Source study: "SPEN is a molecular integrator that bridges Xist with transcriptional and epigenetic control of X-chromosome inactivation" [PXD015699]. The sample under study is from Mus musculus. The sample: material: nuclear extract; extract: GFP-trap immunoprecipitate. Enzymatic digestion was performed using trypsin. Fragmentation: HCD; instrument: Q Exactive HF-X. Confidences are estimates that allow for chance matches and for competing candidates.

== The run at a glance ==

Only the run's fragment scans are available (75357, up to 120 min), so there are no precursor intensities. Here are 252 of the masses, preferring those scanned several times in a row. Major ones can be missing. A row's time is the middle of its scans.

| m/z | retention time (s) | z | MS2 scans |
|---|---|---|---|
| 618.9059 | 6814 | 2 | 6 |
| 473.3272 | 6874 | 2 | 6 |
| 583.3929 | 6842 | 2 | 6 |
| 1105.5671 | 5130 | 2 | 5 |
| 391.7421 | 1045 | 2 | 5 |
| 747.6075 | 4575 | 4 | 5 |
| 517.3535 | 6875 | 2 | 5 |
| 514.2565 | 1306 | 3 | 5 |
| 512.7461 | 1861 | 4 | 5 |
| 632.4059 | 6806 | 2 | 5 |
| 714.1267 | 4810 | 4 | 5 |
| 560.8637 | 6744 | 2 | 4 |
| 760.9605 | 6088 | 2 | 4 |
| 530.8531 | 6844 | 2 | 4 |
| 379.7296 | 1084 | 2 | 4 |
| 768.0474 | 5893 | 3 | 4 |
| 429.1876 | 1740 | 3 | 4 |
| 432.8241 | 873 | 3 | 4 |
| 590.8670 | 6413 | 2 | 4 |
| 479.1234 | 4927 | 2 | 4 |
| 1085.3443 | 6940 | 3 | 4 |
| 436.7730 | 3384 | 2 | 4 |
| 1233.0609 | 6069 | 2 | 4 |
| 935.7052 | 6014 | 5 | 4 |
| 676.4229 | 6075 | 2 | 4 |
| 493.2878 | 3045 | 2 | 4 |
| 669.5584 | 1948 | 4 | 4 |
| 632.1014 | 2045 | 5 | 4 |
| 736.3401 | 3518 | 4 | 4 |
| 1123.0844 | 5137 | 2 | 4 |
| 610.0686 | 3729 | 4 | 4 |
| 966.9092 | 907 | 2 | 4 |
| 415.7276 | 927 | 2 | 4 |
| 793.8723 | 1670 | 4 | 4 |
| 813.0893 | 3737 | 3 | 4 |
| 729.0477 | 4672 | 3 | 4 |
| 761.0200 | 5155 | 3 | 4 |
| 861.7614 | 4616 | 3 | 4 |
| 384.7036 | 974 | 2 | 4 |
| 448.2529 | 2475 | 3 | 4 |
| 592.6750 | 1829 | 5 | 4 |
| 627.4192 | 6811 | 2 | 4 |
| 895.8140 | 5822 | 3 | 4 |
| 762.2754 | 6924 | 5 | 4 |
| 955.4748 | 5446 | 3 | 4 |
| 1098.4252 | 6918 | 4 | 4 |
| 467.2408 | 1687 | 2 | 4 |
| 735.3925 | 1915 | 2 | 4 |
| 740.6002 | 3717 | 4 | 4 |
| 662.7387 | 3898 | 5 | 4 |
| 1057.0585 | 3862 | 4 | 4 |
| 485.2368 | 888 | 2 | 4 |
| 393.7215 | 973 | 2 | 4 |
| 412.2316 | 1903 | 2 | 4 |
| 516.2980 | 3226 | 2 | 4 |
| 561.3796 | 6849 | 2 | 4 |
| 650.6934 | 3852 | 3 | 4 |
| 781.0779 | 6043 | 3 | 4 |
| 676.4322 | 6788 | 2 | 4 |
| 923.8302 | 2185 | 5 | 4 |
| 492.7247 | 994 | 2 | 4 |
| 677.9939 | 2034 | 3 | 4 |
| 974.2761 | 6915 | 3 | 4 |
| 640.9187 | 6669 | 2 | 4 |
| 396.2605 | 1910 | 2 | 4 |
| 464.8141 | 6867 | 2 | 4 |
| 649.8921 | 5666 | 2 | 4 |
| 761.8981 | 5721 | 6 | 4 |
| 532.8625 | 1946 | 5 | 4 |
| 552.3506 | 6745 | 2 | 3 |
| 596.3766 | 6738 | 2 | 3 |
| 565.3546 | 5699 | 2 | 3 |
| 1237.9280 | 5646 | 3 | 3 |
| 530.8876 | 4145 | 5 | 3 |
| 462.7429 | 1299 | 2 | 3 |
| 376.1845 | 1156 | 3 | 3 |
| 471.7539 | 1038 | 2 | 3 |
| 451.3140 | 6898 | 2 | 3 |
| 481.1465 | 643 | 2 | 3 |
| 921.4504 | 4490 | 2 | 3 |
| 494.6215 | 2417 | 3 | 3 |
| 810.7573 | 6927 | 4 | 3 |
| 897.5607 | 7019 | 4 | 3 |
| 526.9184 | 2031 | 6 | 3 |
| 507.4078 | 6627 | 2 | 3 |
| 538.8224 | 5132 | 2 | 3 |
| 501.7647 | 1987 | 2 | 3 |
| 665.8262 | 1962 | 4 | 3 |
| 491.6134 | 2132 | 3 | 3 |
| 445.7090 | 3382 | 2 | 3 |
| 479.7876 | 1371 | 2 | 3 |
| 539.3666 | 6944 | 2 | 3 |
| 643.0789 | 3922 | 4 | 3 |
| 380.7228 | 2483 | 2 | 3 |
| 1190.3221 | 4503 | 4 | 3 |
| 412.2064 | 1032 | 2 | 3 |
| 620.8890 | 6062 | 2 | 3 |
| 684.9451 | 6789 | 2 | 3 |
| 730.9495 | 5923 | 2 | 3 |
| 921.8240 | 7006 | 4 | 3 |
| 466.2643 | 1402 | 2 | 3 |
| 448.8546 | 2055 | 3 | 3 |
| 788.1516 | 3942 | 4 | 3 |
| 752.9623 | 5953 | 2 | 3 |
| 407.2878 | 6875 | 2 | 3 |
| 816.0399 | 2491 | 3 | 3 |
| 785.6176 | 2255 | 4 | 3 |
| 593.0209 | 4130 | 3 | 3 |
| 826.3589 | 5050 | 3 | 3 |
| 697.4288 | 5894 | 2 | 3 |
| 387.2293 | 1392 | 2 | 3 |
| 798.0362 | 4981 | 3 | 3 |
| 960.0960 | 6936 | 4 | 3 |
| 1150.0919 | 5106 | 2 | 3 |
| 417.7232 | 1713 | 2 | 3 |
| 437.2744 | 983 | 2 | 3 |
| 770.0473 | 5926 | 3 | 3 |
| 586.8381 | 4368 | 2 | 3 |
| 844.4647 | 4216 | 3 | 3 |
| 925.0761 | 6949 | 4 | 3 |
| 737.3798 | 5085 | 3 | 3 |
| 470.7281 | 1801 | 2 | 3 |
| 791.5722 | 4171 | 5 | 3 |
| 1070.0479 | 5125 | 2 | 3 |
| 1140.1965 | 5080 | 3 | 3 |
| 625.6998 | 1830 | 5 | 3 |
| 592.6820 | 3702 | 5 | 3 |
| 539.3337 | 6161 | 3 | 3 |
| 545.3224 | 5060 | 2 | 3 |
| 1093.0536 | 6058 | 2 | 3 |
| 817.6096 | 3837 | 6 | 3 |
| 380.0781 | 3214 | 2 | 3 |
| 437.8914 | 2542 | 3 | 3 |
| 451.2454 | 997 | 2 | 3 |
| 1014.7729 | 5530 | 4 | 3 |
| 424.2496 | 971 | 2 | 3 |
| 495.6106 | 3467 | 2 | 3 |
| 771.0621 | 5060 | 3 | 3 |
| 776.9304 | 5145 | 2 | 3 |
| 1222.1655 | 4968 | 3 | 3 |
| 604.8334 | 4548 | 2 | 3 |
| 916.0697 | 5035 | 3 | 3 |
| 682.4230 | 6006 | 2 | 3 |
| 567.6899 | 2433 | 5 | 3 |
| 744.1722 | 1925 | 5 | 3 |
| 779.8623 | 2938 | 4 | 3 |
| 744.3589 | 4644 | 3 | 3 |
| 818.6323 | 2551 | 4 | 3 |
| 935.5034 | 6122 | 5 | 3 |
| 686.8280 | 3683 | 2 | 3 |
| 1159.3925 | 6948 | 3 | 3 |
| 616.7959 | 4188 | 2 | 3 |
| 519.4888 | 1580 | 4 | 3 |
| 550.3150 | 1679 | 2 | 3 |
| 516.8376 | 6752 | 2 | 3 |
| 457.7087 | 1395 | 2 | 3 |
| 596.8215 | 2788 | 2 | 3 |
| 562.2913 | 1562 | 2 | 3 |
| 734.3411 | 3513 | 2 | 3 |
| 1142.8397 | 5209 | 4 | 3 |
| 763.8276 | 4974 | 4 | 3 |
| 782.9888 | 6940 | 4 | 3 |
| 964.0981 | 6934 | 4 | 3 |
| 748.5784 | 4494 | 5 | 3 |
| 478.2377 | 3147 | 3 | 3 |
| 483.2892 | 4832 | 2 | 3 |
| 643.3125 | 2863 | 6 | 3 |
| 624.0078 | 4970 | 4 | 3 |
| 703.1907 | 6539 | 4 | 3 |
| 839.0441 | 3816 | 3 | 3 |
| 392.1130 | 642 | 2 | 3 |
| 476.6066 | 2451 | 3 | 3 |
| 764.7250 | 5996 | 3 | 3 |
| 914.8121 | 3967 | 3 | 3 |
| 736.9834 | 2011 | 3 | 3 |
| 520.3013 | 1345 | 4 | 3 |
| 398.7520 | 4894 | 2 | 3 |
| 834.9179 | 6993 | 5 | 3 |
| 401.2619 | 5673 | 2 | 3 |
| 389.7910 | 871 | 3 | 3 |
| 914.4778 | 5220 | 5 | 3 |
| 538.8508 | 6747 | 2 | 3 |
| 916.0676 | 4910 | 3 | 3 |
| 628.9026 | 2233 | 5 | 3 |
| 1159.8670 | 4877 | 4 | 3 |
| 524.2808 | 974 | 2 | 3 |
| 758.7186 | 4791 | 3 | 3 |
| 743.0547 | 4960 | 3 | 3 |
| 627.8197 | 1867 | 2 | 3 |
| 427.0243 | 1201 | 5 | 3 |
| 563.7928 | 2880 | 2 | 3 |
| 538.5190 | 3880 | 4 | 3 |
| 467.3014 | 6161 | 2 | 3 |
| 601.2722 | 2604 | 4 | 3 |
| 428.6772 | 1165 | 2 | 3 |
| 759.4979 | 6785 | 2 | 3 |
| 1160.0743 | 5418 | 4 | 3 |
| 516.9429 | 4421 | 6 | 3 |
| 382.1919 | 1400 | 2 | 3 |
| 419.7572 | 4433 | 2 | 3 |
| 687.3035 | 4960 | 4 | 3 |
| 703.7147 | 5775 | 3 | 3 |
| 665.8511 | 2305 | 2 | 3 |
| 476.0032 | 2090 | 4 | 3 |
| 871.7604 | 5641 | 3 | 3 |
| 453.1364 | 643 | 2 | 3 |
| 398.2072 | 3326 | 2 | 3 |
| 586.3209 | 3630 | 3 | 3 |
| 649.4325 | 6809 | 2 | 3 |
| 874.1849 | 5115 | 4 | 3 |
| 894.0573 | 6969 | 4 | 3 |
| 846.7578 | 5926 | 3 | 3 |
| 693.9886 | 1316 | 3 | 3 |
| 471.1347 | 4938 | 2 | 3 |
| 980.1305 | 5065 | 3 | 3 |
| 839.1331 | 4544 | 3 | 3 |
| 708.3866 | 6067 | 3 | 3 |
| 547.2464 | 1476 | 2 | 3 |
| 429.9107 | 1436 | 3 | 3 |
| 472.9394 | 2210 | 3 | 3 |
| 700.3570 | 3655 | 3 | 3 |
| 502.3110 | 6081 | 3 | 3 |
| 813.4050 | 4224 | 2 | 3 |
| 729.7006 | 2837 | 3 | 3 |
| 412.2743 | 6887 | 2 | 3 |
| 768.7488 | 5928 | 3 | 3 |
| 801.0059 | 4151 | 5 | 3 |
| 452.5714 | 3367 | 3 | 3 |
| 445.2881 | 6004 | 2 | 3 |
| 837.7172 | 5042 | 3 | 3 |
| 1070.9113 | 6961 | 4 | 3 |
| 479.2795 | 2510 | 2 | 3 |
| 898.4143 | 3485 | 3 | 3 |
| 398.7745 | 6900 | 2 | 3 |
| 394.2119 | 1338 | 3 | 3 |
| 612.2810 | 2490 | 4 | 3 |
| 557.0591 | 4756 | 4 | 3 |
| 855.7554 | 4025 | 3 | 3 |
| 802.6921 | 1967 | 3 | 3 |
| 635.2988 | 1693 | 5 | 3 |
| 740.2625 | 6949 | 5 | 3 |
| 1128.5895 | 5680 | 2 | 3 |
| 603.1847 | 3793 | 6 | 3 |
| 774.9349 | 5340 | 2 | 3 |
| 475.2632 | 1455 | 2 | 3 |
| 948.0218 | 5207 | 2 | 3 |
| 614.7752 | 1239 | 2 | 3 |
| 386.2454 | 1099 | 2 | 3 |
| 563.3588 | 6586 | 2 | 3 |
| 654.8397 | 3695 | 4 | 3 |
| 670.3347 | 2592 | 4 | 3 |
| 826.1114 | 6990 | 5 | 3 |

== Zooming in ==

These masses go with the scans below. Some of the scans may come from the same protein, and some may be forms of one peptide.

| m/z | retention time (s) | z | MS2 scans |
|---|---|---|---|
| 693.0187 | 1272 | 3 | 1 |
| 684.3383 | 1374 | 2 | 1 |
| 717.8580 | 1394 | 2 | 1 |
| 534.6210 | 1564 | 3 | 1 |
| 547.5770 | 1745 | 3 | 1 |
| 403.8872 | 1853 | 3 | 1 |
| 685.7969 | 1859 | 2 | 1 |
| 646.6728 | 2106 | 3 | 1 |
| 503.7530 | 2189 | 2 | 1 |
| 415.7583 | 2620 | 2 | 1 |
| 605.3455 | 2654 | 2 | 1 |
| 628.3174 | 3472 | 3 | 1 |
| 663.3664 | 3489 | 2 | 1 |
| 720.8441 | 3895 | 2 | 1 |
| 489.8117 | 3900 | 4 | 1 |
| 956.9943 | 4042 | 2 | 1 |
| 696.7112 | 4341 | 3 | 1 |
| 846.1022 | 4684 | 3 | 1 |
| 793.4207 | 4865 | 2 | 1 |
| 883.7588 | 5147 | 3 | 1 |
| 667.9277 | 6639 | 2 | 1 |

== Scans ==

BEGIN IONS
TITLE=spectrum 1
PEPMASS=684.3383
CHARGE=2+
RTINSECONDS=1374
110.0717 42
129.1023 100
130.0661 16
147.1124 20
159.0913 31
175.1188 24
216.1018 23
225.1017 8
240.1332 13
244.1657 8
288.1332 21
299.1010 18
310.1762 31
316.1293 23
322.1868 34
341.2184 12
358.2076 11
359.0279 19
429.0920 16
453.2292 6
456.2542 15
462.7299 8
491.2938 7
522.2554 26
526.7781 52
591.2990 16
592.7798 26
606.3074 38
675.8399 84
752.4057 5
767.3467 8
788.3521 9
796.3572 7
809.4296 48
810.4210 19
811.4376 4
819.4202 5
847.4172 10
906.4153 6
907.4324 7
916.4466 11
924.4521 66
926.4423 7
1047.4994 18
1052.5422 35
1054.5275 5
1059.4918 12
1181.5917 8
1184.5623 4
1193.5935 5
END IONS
First choice: WEKDGFNSTRK
Match probability: 99%
Fragment assignments: y1-H2O (129.1023), y1 (147.1124), Imm-W (159.0913), a2 (288.1332), b2 (316.1293), y8++ (462.7299), y4 (491.2938), y9++ (526.7781), y10++ (591.2990), y6 (752.4057), y7 (809.4296), y8-NH3 (907.4324), y8 (924.4521), y9 (1052.5422), y10 (1181.5917)

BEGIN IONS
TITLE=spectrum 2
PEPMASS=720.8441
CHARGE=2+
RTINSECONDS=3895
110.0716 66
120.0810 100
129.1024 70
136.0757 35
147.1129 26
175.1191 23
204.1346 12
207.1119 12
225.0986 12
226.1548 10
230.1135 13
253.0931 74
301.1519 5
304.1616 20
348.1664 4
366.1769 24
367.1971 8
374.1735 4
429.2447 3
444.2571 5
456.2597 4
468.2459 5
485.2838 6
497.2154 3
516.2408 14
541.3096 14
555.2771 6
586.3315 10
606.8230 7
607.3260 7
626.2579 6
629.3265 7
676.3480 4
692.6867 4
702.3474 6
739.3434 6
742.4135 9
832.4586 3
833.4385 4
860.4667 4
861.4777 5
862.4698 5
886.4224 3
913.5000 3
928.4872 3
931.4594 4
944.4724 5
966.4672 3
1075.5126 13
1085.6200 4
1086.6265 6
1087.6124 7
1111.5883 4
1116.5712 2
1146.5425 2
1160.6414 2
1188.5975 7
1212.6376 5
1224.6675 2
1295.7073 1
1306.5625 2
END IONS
First choice: DHIMEIFSTYGK
Match probability: 99%
Fragment assignments: Imm-H (110.0716), Imm-F (120.0810), y1-H2O (129.1024), Imm-Y (136.0757), y1 (147.1129), y2 (204.1346), a2 (225.0986), b2 (253.0931), b3-H2O (348.1664), b3 (366.1769), y3 (367.1971), int(IME) (374.1735), y4 (468.2459), b4 (497.2154), y5 (555.2771), b5 (626.2579), y6 (702.3474), b6 (739.3434), y8 (944.4724), y9 (1075.5126), y10 (1188.5975)

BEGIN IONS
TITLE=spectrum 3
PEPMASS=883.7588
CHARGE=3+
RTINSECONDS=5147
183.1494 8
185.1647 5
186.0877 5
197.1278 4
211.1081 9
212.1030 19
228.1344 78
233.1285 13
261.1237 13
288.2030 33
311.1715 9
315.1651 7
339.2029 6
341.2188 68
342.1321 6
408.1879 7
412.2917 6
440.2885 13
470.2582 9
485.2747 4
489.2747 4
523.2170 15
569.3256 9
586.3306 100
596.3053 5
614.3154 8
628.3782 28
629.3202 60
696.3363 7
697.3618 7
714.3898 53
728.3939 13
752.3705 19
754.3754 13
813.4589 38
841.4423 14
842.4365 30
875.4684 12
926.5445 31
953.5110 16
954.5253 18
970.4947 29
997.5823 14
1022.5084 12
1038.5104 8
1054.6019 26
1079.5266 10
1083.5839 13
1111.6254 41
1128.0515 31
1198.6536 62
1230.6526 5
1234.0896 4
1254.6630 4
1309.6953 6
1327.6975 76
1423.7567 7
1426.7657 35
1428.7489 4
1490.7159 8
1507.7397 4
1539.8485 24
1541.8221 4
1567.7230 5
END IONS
First choice: unknown

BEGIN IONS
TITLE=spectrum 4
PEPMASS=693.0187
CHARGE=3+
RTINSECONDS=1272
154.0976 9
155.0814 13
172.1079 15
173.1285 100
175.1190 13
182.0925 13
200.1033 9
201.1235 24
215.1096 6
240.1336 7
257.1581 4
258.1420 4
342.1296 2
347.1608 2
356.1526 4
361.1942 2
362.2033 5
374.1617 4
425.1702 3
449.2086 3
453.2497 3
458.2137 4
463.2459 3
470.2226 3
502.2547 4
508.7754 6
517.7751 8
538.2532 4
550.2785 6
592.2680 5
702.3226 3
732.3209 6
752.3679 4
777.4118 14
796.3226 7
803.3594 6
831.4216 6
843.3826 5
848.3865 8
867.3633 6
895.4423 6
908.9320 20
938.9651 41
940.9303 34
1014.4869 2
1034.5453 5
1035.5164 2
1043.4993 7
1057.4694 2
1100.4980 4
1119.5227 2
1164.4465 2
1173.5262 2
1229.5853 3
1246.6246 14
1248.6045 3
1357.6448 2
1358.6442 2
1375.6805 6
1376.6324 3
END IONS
First choice: TVSGTQKEPDEKLNSTSQK
Match probability: 99%
Fragment assignments: a2 (173.1285), b2 (201.1235), y2-H2O (257.1581), y2-NH3 (258.1420), int(EPD) (342.1296), y3 (362.2033), y8++ (453.2497), y4 (463.2459), int(KEPD) (470.2226), y9-H2O++ (508.7754), y9++ (517.7751), y5 (550.2785), y7 (777.4118), b8 (831.4216), y16++ (895.4423), y17++ (938.9651), y9 (1034.5453), b10 (1043.4993), y11-NH3 (1229.5853), y11 (1246.6246), y12-H2O (1357.6448), y12-NH3 (1358.6442), y12 (1375.6805)

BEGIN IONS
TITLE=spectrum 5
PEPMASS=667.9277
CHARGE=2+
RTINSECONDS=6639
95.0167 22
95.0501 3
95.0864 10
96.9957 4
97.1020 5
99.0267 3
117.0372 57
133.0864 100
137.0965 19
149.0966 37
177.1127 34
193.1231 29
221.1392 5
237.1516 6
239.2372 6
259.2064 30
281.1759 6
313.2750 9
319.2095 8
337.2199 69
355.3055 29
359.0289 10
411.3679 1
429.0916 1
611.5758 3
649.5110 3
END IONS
First choice: unknown

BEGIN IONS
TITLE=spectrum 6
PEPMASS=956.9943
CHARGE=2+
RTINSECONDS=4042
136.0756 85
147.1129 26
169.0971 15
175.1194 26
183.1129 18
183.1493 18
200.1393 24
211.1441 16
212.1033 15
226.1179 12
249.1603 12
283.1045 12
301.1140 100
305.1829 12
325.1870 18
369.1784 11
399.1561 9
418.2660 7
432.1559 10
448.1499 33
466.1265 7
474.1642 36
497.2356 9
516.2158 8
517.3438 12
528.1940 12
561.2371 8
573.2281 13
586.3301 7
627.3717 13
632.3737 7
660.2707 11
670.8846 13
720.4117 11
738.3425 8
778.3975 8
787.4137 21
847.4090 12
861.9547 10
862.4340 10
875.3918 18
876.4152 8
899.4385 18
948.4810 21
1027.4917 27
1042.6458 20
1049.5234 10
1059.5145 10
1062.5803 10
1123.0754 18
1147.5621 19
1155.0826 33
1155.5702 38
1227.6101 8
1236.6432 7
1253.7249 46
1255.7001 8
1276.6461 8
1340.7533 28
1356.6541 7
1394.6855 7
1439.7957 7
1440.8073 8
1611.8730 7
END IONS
First choice: [Acetyl]-MQGDVSPNPSLIDRTIK
Match probability: 99%
Fragment assignments: y1 (147.1129), int(QGD) (301.1140), b4 (474.1642), y4 (517.3438), b5 (573.2281), y11++ (627.3717), y5 (632.3737), b6 (660.2707), y12++ (670.8846), y13++ (720.4117), y16-NH3++ (861.9547), precursor-NH3++ (948.4810), y9 (1042.6458), y11 (1253.7249), y12 (1340.7533), y13 (1439.7957), y13 isotope (1440.8073), y15 (1611.8730)

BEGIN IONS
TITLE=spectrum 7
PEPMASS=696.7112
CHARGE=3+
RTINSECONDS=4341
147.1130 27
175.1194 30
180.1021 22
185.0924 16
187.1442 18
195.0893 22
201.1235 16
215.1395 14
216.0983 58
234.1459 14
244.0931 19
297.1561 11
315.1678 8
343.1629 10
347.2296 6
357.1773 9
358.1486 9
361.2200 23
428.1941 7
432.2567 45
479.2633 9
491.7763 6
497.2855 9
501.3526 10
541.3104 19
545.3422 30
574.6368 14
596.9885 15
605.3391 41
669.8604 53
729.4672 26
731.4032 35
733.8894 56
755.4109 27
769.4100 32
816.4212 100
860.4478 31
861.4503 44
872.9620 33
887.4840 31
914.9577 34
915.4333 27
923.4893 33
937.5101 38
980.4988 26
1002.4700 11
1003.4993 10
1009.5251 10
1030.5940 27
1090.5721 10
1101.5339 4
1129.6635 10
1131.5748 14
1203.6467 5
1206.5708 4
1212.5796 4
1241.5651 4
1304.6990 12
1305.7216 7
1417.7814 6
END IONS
First choice: SQVDQLLTISLREEELSK
Match probability: 99%
Fragment assignments: y1 (147.1130), b2 (216.0983), y2 (234.1459), b3-H2O (297.1561), b3 (315.1678), y3 (347.2296), b13-NH3++ (733.8894), y15++ (887.4840), y9 (1090.5721), y10 (1203.6467), y11 (1304.6990), y12 (1417.7814)

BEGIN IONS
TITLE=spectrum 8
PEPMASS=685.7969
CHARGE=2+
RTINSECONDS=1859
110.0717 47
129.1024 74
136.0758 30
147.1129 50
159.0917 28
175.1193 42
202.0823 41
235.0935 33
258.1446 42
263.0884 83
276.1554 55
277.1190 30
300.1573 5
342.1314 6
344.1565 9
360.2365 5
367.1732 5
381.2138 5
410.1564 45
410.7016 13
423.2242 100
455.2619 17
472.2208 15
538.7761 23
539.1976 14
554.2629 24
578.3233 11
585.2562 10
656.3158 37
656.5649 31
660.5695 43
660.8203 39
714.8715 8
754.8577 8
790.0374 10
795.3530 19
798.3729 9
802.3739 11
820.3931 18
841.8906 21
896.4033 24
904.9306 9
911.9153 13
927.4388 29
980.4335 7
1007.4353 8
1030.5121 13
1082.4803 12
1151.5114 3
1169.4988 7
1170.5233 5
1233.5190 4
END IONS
First choice: NSSWTWHQTHS
Match probability: 99%
Fragment assignments: Imm-H (110.0717), Imm-W (159.0917), b2 (202.0823), y3 (344.1565), y4 (472.2208), y9++ (585.2562), y6 (795.3530), y7 (896.4033), y8 (1082.4803), y9-H2O (1151.5114)

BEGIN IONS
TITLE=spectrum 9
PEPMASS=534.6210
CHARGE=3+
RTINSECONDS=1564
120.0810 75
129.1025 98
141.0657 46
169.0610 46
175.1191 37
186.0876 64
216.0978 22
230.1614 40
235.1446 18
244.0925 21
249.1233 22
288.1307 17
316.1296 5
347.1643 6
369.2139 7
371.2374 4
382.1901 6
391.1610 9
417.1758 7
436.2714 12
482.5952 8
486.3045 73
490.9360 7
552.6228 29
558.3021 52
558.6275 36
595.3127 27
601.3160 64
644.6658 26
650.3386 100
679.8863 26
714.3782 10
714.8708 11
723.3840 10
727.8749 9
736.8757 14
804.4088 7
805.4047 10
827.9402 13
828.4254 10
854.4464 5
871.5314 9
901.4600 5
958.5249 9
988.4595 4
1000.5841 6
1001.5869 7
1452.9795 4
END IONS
First choice: NETEKESGLKPTLR
Match probability: 90%
Fragment assignments: y1 (175.1191), a2 (216.0978), y4-NH3++ (235.1446), b2 (244.0925), y3-H2O (371.2374), y8++ (436.2714), y4 (486.3045), y12++ (679.8863), b13++ (714.3782), y8 (871.5314), b9 (988.4595), y9 (1000.5841), y9 isotope (1001.5869)

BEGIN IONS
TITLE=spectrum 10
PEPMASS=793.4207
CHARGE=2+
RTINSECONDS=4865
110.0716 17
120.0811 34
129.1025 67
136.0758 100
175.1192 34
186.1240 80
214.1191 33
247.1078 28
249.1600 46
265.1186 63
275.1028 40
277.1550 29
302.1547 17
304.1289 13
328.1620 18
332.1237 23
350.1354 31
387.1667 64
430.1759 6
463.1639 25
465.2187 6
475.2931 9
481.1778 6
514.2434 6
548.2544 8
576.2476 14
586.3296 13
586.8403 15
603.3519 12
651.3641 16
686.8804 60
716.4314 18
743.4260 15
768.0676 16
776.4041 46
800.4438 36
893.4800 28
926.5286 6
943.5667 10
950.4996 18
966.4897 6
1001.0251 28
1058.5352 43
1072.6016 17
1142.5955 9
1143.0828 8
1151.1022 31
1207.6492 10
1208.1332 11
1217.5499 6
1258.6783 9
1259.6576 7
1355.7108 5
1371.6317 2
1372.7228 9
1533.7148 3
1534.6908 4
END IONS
First choice: NVNWEQVIQQVTK
Match probability: 99%
Fragment assignments: y1-H2O (129.1025), a2 (186.1240), b2 (214.1191), b3 (328.1620), y4 (475.2931), b4 (514.2434), y5 (603.3519), y6 (716.4314), y8-NH3 (926.5286), y8 (943.5667), y9 (1072.6016), y10 (1258.6783), y11-NH3 (1355.7108), y11 (1372.7228)

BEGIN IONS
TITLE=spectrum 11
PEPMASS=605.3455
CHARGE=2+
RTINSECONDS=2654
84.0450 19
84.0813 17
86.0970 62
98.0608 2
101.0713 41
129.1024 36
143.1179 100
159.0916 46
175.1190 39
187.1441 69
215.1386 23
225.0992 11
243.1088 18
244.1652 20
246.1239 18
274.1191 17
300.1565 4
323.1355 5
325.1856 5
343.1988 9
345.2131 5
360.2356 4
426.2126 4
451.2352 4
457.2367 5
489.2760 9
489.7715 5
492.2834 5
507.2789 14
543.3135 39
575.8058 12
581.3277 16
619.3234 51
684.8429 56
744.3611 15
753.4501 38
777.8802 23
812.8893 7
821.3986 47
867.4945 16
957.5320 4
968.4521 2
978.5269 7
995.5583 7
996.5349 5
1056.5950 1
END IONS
First choice: TLQNPLPTTPK
Match probability: 99%
Fragment assignments: Imm-Q-NH3 (84.0450), Imm-K-NH3 (84.0813), Imm-L/I (86.0970), Imm-Q (101.0713), y1-H2O (129.1024), a2 (187.1441), b2 (215.1386), y2 (244.1652), int(PTT) (300.1565), b3-H2O (325.1856), b3 (343.1988), y3 (345.2131), b4 (457.2367), y9-H2O++ (489.2760), y9-NH3++ (489.7715), y5 (543.3135), y7 (753.4501), y8 (867.4945), y9-NH3 (978.5269), y9 (995.5583)

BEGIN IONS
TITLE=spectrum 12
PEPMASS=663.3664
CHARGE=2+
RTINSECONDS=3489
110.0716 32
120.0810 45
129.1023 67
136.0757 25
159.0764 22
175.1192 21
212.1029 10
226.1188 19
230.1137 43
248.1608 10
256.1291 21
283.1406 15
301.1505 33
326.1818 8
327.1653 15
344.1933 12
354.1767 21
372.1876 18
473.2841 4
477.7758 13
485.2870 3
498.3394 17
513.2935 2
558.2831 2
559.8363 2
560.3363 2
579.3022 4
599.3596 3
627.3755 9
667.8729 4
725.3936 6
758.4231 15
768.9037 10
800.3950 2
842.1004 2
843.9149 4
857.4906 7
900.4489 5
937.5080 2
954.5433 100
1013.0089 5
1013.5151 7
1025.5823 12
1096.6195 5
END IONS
First choice: TGAAAPVMEPILR
Match probability: 99%
Fragment assignments: b2 (159.0764), y1 (175.1192), b3-H2O (212.1029), b3 (230.1137), b4-H2O (283.1406), b4 (301.1505), a5 (344.1933), b5-H2O (354.1767), b5 (372.1876), y8++ (477.7758), y4 (498.3394), y9++ (513.2935), y6 (758.4231), y7 (857.4906), y8 (954.5433), y9 (1025.5823), y10 (1096.6195)

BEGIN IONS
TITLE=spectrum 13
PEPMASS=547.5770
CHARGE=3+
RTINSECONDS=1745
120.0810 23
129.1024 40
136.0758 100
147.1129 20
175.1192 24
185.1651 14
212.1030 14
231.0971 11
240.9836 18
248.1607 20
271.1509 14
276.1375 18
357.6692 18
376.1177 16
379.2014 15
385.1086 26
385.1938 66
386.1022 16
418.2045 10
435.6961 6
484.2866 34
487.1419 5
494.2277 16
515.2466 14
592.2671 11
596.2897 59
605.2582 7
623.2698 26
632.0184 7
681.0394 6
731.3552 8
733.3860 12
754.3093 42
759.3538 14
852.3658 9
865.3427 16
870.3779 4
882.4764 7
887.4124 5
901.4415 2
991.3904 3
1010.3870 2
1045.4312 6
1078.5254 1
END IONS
First choice: NRNPNYQMEDMTK
Match probability: 99%
Fragment assignments: y1-H2O (129.1024), Imm-Y (136.0758), y1 (147.1129), int(NP) (212.1030), y2 (248.1607), b2 (271.1509), int(MED) (376.1177), y3 (379.2014), b3 (385.1938), b7-NH3++ (435.6961), y4 (494.2277), b5 (596.2897), y5-H2O (605.2582), y5 (623.2698), a6 (731.3552), y6 (754.3093), b6 (759.3538), y7-NH3 (865.3427), b7-NH3 (870.3779), b7 (887.4124), y8 (1045.4312)

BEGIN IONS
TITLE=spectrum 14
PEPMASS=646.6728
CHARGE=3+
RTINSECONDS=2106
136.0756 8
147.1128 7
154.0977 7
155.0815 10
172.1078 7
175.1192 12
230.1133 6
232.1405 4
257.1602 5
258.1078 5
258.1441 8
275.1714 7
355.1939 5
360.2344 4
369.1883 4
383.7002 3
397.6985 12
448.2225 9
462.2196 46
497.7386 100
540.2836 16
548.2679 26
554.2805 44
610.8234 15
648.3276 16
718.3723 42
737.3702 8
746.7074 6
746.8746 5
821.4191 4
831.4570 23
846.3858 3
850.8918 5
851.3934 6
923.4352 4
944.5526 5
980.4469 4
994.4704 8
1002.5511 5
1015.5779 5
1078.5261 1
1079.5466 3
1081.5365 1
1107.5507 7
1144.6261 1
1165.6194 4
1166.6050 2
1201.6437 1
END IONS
First choice: TQVRDHGEALLAVGSEQK
Match probability: 99%
Fragment assignments: y1 (147.1128), b2 (230.1133), y2-H2O (257.1602), int(EQ) (258.1078), y2-NH3 (258.1441), y2 (275.1714), b6++ (369.1883), b7++ (397.6985), b8++ (462.2196), b9++ (497.7386), y5 (548.2679), b10++ (554.2805), b11++ (610.8234), y7 (718.3723), b6 (737.3702), y8 (831.4570), b8 (923.4352), b9 (994.4704), y10 (1015.5779), b10 (1107.5507), y11 (1144.6261), y12 (1201.6437)

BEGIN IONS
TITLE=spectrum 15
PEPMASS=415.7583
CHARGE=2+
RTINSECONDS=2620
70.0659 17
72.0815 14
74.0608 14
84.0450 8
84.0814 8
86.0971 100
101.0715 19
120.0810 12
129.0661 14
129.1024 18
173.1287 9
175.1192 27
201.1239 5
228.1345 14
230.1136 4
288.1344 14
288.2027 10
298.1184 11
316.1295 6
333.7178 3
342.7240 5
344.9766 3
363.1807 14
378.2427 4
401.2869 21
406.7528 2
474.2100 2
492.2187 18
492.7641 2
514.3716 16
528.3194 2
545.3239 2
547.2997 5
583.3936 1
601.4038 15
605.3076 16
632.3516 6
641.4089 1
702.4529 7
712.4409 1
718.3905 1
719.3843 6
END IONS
First choice: AGTSLILR
Match probability: 99%
Fragment assignments: Imm-T (74.0608), Imm-L/I (86.0971), a2 (101.0715), b2 (129.0661), int(SL-CO) (173.1287), y1 (175.1192), int(SL) (201.1239), b3 (230.1136), y2 (288.2027), y6-H2O++ (342.7240), y3 (401.2869), precursor-H2O++ (406.7528), y4 (514.3716), y5-H2O (583.3936), y5 (601.4038), y6 (702.4529)

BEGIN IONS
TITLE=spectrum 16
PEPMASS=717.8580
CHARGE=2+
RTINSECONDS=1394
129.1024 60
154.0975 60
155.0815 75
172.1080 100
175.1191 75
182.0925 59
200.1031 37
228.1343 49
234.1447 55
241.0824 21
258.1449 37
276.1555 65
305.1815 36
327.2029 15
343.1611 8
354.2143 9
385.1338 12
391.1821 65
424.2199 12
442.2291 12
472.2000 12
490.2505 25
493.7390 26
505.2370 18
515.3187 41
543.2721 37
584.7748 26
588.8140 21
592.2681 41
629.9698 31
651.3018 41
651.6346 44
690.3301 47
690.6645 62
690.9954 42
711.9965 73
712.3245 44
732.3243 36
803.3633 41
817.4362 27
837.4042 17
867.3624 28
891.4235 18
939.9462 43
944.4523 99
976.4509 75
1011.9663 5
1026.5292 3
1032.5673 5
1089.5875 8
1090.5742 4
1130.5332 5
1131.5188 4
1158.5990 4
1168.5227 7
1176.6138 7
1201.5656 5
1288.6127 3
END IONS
First choice: [Acetyl]-SESGSKSSQPLASK
Match probability: 90%
Fragment assignments: y1-H2O (129.1024), y2 (234.1447), b2-H2O (241.0824), y3 (305.1815), b4-H2O (385.1338), y5 (515.3187), y12++ (588.8140), y8 (817.4362), y10 (1032.5673), y11 (1089.5875), b11 (1130.5332), y12 (1176.6138), b12 (1201.5656)

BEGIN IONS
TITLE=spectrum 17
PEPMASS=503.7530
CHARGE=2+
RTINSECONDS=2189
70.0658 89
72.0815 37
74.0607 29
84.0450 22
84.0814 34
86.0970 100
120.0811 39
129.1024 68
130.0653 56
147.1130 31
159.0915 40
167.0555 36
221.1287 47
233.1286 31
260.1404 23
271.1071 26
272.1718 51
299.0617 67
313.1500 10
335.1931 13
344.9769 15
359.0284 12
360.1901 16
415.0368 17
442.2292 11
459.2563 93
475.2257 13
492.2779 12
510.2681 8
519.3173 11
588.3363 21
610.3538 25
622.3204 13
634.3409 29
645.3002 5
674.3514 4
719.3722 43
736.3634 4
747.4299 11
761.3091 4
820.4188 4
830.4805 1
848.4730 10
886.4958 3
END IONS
First choice: WTPYPSQK
Match probability: 99%
Fragment assignments: Imm-P (70.0658), Imm-T (74.0607), Imm-Q-NH3 (84.0450), Imm-K-NH3 (84.0814), y1-H2O (129.1024), y1 (147.1130), Imm-W (159.0915), y4-H2O++ (221.1287), a2 (260.1404), int(PSQ) (313.1500), y6++ (360.1901), y4-NH3 (442.2292), y4 (459.2563), y5 (622.3204), b5 (645.3002), y6 (719.3722), y7 (820.4188)

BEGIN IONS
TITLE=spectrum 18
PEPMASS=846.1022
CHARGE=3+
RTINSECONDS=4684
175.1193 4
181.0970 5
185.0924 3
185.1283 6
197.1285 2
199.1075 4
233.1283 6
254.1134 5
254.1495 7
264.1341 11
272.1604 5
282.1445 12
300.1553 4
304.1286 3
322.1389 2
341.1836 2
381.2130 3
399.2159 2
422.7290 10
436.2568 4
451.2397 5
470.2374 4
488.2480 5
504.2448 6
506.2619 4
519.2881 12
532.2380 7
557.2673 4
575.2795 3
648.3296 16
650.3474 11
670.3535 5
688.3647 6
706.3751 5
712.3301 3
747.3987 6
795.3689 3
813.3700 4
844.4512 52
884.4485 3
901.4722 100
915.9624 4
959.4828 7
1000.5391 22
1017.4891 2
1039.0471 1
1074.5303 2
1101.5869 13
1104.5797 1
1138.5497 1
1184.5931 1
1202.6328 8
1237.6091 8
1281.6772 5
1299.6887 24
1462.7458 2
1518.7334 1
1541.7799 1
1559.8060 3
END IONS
First choice: LASFSLSPSSPYPTTVGPVESSGLR
Match probability: 99%
Fragment assignments: y1 (175.1193), int(PT-H2O) (181.0970), int(SP) (185.0924), b2 (185.1283), int(PV) (197.1285), int(PT) (199.1075), b3-H2O (254.1495), b3 (272.1604), int(PTT-H2O) (282.1445), int(PTT) (300.1553), int(SFS-H2O) (304.1286), int(SFS) (322.1389), y8++ (422.7290), y9++ (451.2397), b5-H2O (488.2480), b5 (506.2619), y5 (519.2881), int(PSSPY) (532.2380), y6 (648.3296), y13++ (650.3474), b7-H2O (688.3647), b7 (706.3751), y7 (747.3987), y8 (844.4512), y9-NH3 (884.4485), y9 (901.4722), y18++ (915.9624), y19++ (959.4828), y10 (1000.5391), y11 (1101.5869), y12 (1202.6328), b12 (1237.6091), y13-H2O (1281.6772), y13 (1299.6887), y14 (1462.7458), b15-H2O (1518.7334), y15-H2O (1541.7799), y15 (1559.8060)

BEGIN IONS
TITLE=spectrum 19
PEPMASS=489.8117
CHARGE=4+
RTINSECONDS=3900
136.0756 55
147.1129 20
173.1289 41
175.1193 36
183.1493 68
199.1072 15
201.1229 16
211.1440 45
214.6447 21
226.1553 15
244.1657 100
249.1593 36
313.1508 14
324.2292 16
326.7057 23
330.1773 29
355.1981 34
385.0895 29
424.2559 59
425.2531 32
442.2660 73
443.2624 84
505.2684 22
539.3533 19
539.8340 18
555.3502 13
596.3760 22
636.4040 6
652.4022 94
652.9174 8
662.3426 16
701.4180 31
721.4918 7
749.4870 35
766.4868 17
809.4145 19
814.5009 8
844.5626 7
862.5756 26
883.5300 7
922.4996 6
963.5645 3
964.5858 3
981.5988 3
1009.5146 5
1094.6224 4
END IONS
First choice: SNKIPLLKSPLLPLPTPK
Match probability: 99%
Fragment assignments: y1 (147.1129), int(IP-CO) (183.1493), int(PT) (199.1072), int(IP) (211.1440), y2-H2O (226.1553), y2 (244.1657), b3-NH3 (313.1508), int(IPL) (324.2292), y6++ (326.7057), b3 (330.1773), y4-H2O (424.2559), b4-H2O (425.2531), y4 (442.2660), b4 (443.2624), int(PLLKS) (539.3533), b10++ (539.8340), y5 (555.3502), b11++ (596.3760), int(PLLKSP) (636.4040), y6 (652.4022), b12++ (652.9174), b7 (766.4868), b9-NH3 (964.5858)

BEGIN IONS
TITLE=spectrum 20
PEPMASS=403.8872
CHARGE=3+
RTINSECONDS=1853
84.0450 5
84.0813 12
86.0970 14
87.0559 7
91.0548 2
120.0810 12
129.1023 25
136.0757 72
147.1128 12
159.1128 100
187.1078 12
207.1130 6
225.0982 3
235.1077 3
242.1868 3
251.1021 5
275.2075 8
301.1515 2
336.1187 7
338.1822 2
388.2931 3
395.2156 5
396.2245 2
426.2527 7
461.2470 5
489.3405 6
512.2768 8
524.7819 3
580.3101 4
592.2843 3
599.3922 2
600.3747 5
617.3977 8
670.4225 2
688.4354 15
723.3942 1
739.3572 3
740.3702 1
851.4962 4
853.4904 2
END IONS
First choice: SVGDYAQTLKK
Match probability: 99%
Fragment assignments: Imm-Q-NH3 (84.0450), Imm-K-NH3 (84.0813), Imm-L/I (86.0970), y1-H2O (129.1023), Imm-Y (136.0757), y1 (147.1128), a2 (159.1128), b2 (187.1078), int(YA-CO) (207.1130), int(YA) (235.1077), int(LK) (242.1868), y2 (275.2075), int(AQT) (301.1515), int(GDY) (336.1187), y3 (388.2931), y7++ (426.2527), y4 (489.3405), y9++ (512.2768), y5-H2O (599.3922), y5-NH3 (600.3747), y5 (617.3977), y6-H2O (670.4225), y6 (688.4354), y7 (851.4962)

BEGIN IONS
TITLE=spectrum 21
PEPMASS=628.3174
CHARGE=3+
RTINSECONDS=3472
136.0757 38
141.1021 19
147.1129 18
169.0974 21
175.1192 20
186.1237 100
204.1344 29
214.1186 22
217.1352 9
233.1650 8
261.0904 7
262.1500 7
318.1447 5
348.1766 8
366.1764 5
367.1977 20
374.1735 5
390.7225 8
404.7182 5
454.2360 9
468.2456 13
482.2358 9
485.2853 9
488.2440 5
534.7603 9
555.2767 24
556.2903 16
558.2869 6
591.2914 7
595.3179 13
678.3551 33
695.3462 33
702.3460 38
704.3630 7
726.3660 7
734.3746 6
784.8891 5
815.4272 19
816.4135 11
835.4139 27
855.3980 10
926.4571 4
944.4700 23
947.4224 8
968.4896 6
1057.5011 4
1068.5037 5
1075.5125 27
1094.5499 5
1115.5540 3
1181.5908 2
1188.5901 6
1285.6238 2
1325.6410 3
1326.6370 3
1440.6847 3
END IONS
Against scan 2, this peptide measures about 442.26 Da heavier. Recurring here: scan 2's y2, y3, y4, y5, y6, y8, y9 and y10. Moved by the same mass: scan 2's b2 to 695.3462 (b6 here), b5 to 1068.5037 (b9 here), b6 to 1181.5908 (b10 here).
First choice: NVTKDHIMEIFSTYGK
Match probability: 99%
Fragment assignments: Imm-Y (136.0757), y1 (147.1129), a2 (186.1237), y2 (204.1344), b2 (214.1186), int(ME) (261.0904), b6++ (348.1766), int(DHI) (366.1764), y3 (367.1977), int(IME) (374.1735), b7++ (404.7182), y4 (468.2456), int(TKDH) (482.2358), b9++ (534.7603), y5 (555.2767), b5 (558.2869), b6 (695.3462), y6 (702.3460), y13++ (784.8891), y7 (815.4272), y14++ (835.4139), y8-H2O (926.4571), y8 (944.4700), y9-H2O (1057.5011), b9 (1068.5037), y9 (1075.5125), b10 (1181.5908), y10 (1188.5901), y11 (1325.6410), y11 isotope (1326.6370), y12 (1440.6847)

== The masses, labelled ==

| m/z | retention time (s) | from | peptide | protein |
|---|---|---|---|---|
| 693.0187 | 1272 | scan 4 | TVSGTQKEPDEKLNSTSQK | a variant or close relative of Znf106 |
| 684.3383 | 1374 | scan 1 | WEKDGFNSTRK | Znf106 |
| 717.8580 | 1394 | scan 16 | [Acetyl]-SESGSKSSQPLASK | Hmga1 |
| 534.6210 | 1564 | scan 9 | NETEKESGLKPTLR | Znf106 |
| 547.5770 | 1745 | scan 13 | NRNPNYQMEDMTK | Znf106 |
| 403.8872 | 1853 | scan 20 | SVGDYAQTLKK | Tmem209 |
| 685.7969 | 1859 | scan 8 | NSSWTWHQTHS | Dmrtc1c2 |
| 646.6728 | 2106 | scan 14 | TQVRDHGEALLAVGSEQK | Dmrtc1c2 |
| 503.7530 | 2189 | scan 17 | WTPYPSQK | Znf106 |
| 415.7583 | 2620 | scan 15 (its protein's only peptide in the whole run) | AGTSLILR | Uncharacterized protein (Q3V432) (rests on one peptide) |
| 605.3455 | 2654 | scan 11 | TLQNPLPTTPK | Znf106 |
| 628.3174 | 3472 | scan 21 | NVTKDHIMEIFSTYGK | Rnps1 |
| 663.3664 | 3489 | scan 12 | TGAAAPVMEPILR | Dmrtc1c2 |
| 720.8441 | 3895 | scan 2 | DHIMEIFSTYGK | Rnps1 |
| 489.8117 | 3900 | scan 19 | SNKIPLLKSPLLPLPTPK | Znf106 |
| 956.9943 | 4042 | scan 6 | [Acetyl]-MQGDVSPNPSLIDRTIK | Tmem209 |
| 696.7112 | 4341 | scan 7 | SQVDQLLTISLREEELSK | Znf106 |
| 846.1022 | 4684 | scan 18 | LASFSLSPSSPYPTTVGPVESSGLR | Tmem209 |
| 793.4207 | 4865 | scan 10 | NVNWEQVIQQVTK | Znf106 |
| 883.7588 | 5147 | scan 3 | unknown | - |
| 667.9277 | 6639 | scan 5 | unknown | - |

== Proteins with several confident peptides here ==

- Scans 1, 4, 7, 9, 10, 11, 13, 17 and 19: 9 peptides of Zinc finger protein 106 (Znf106, O88466) or of its close relatives.
- Scans 2 and 21: 2 peptides of RNA-binding protein with serine-rich domain 1 (Rnps1, Q99M28). These scans cover residues 171-186 of its 305 residues.
- Scans 6, 18 and 20: 3 peptides of Transmembrane protein 209 (Tmem209, Q8BRG8). These scans cover residues 2-18, 192-216 and 278-288 of its 561 residues.
- Scans 8, 12 and 14: 3 peptides of DMRT-like family C1c1 (Dmrtc1c2, Q9D410). These scans cover residues 29-41, 57-74 and 228-238 of its 238 residues.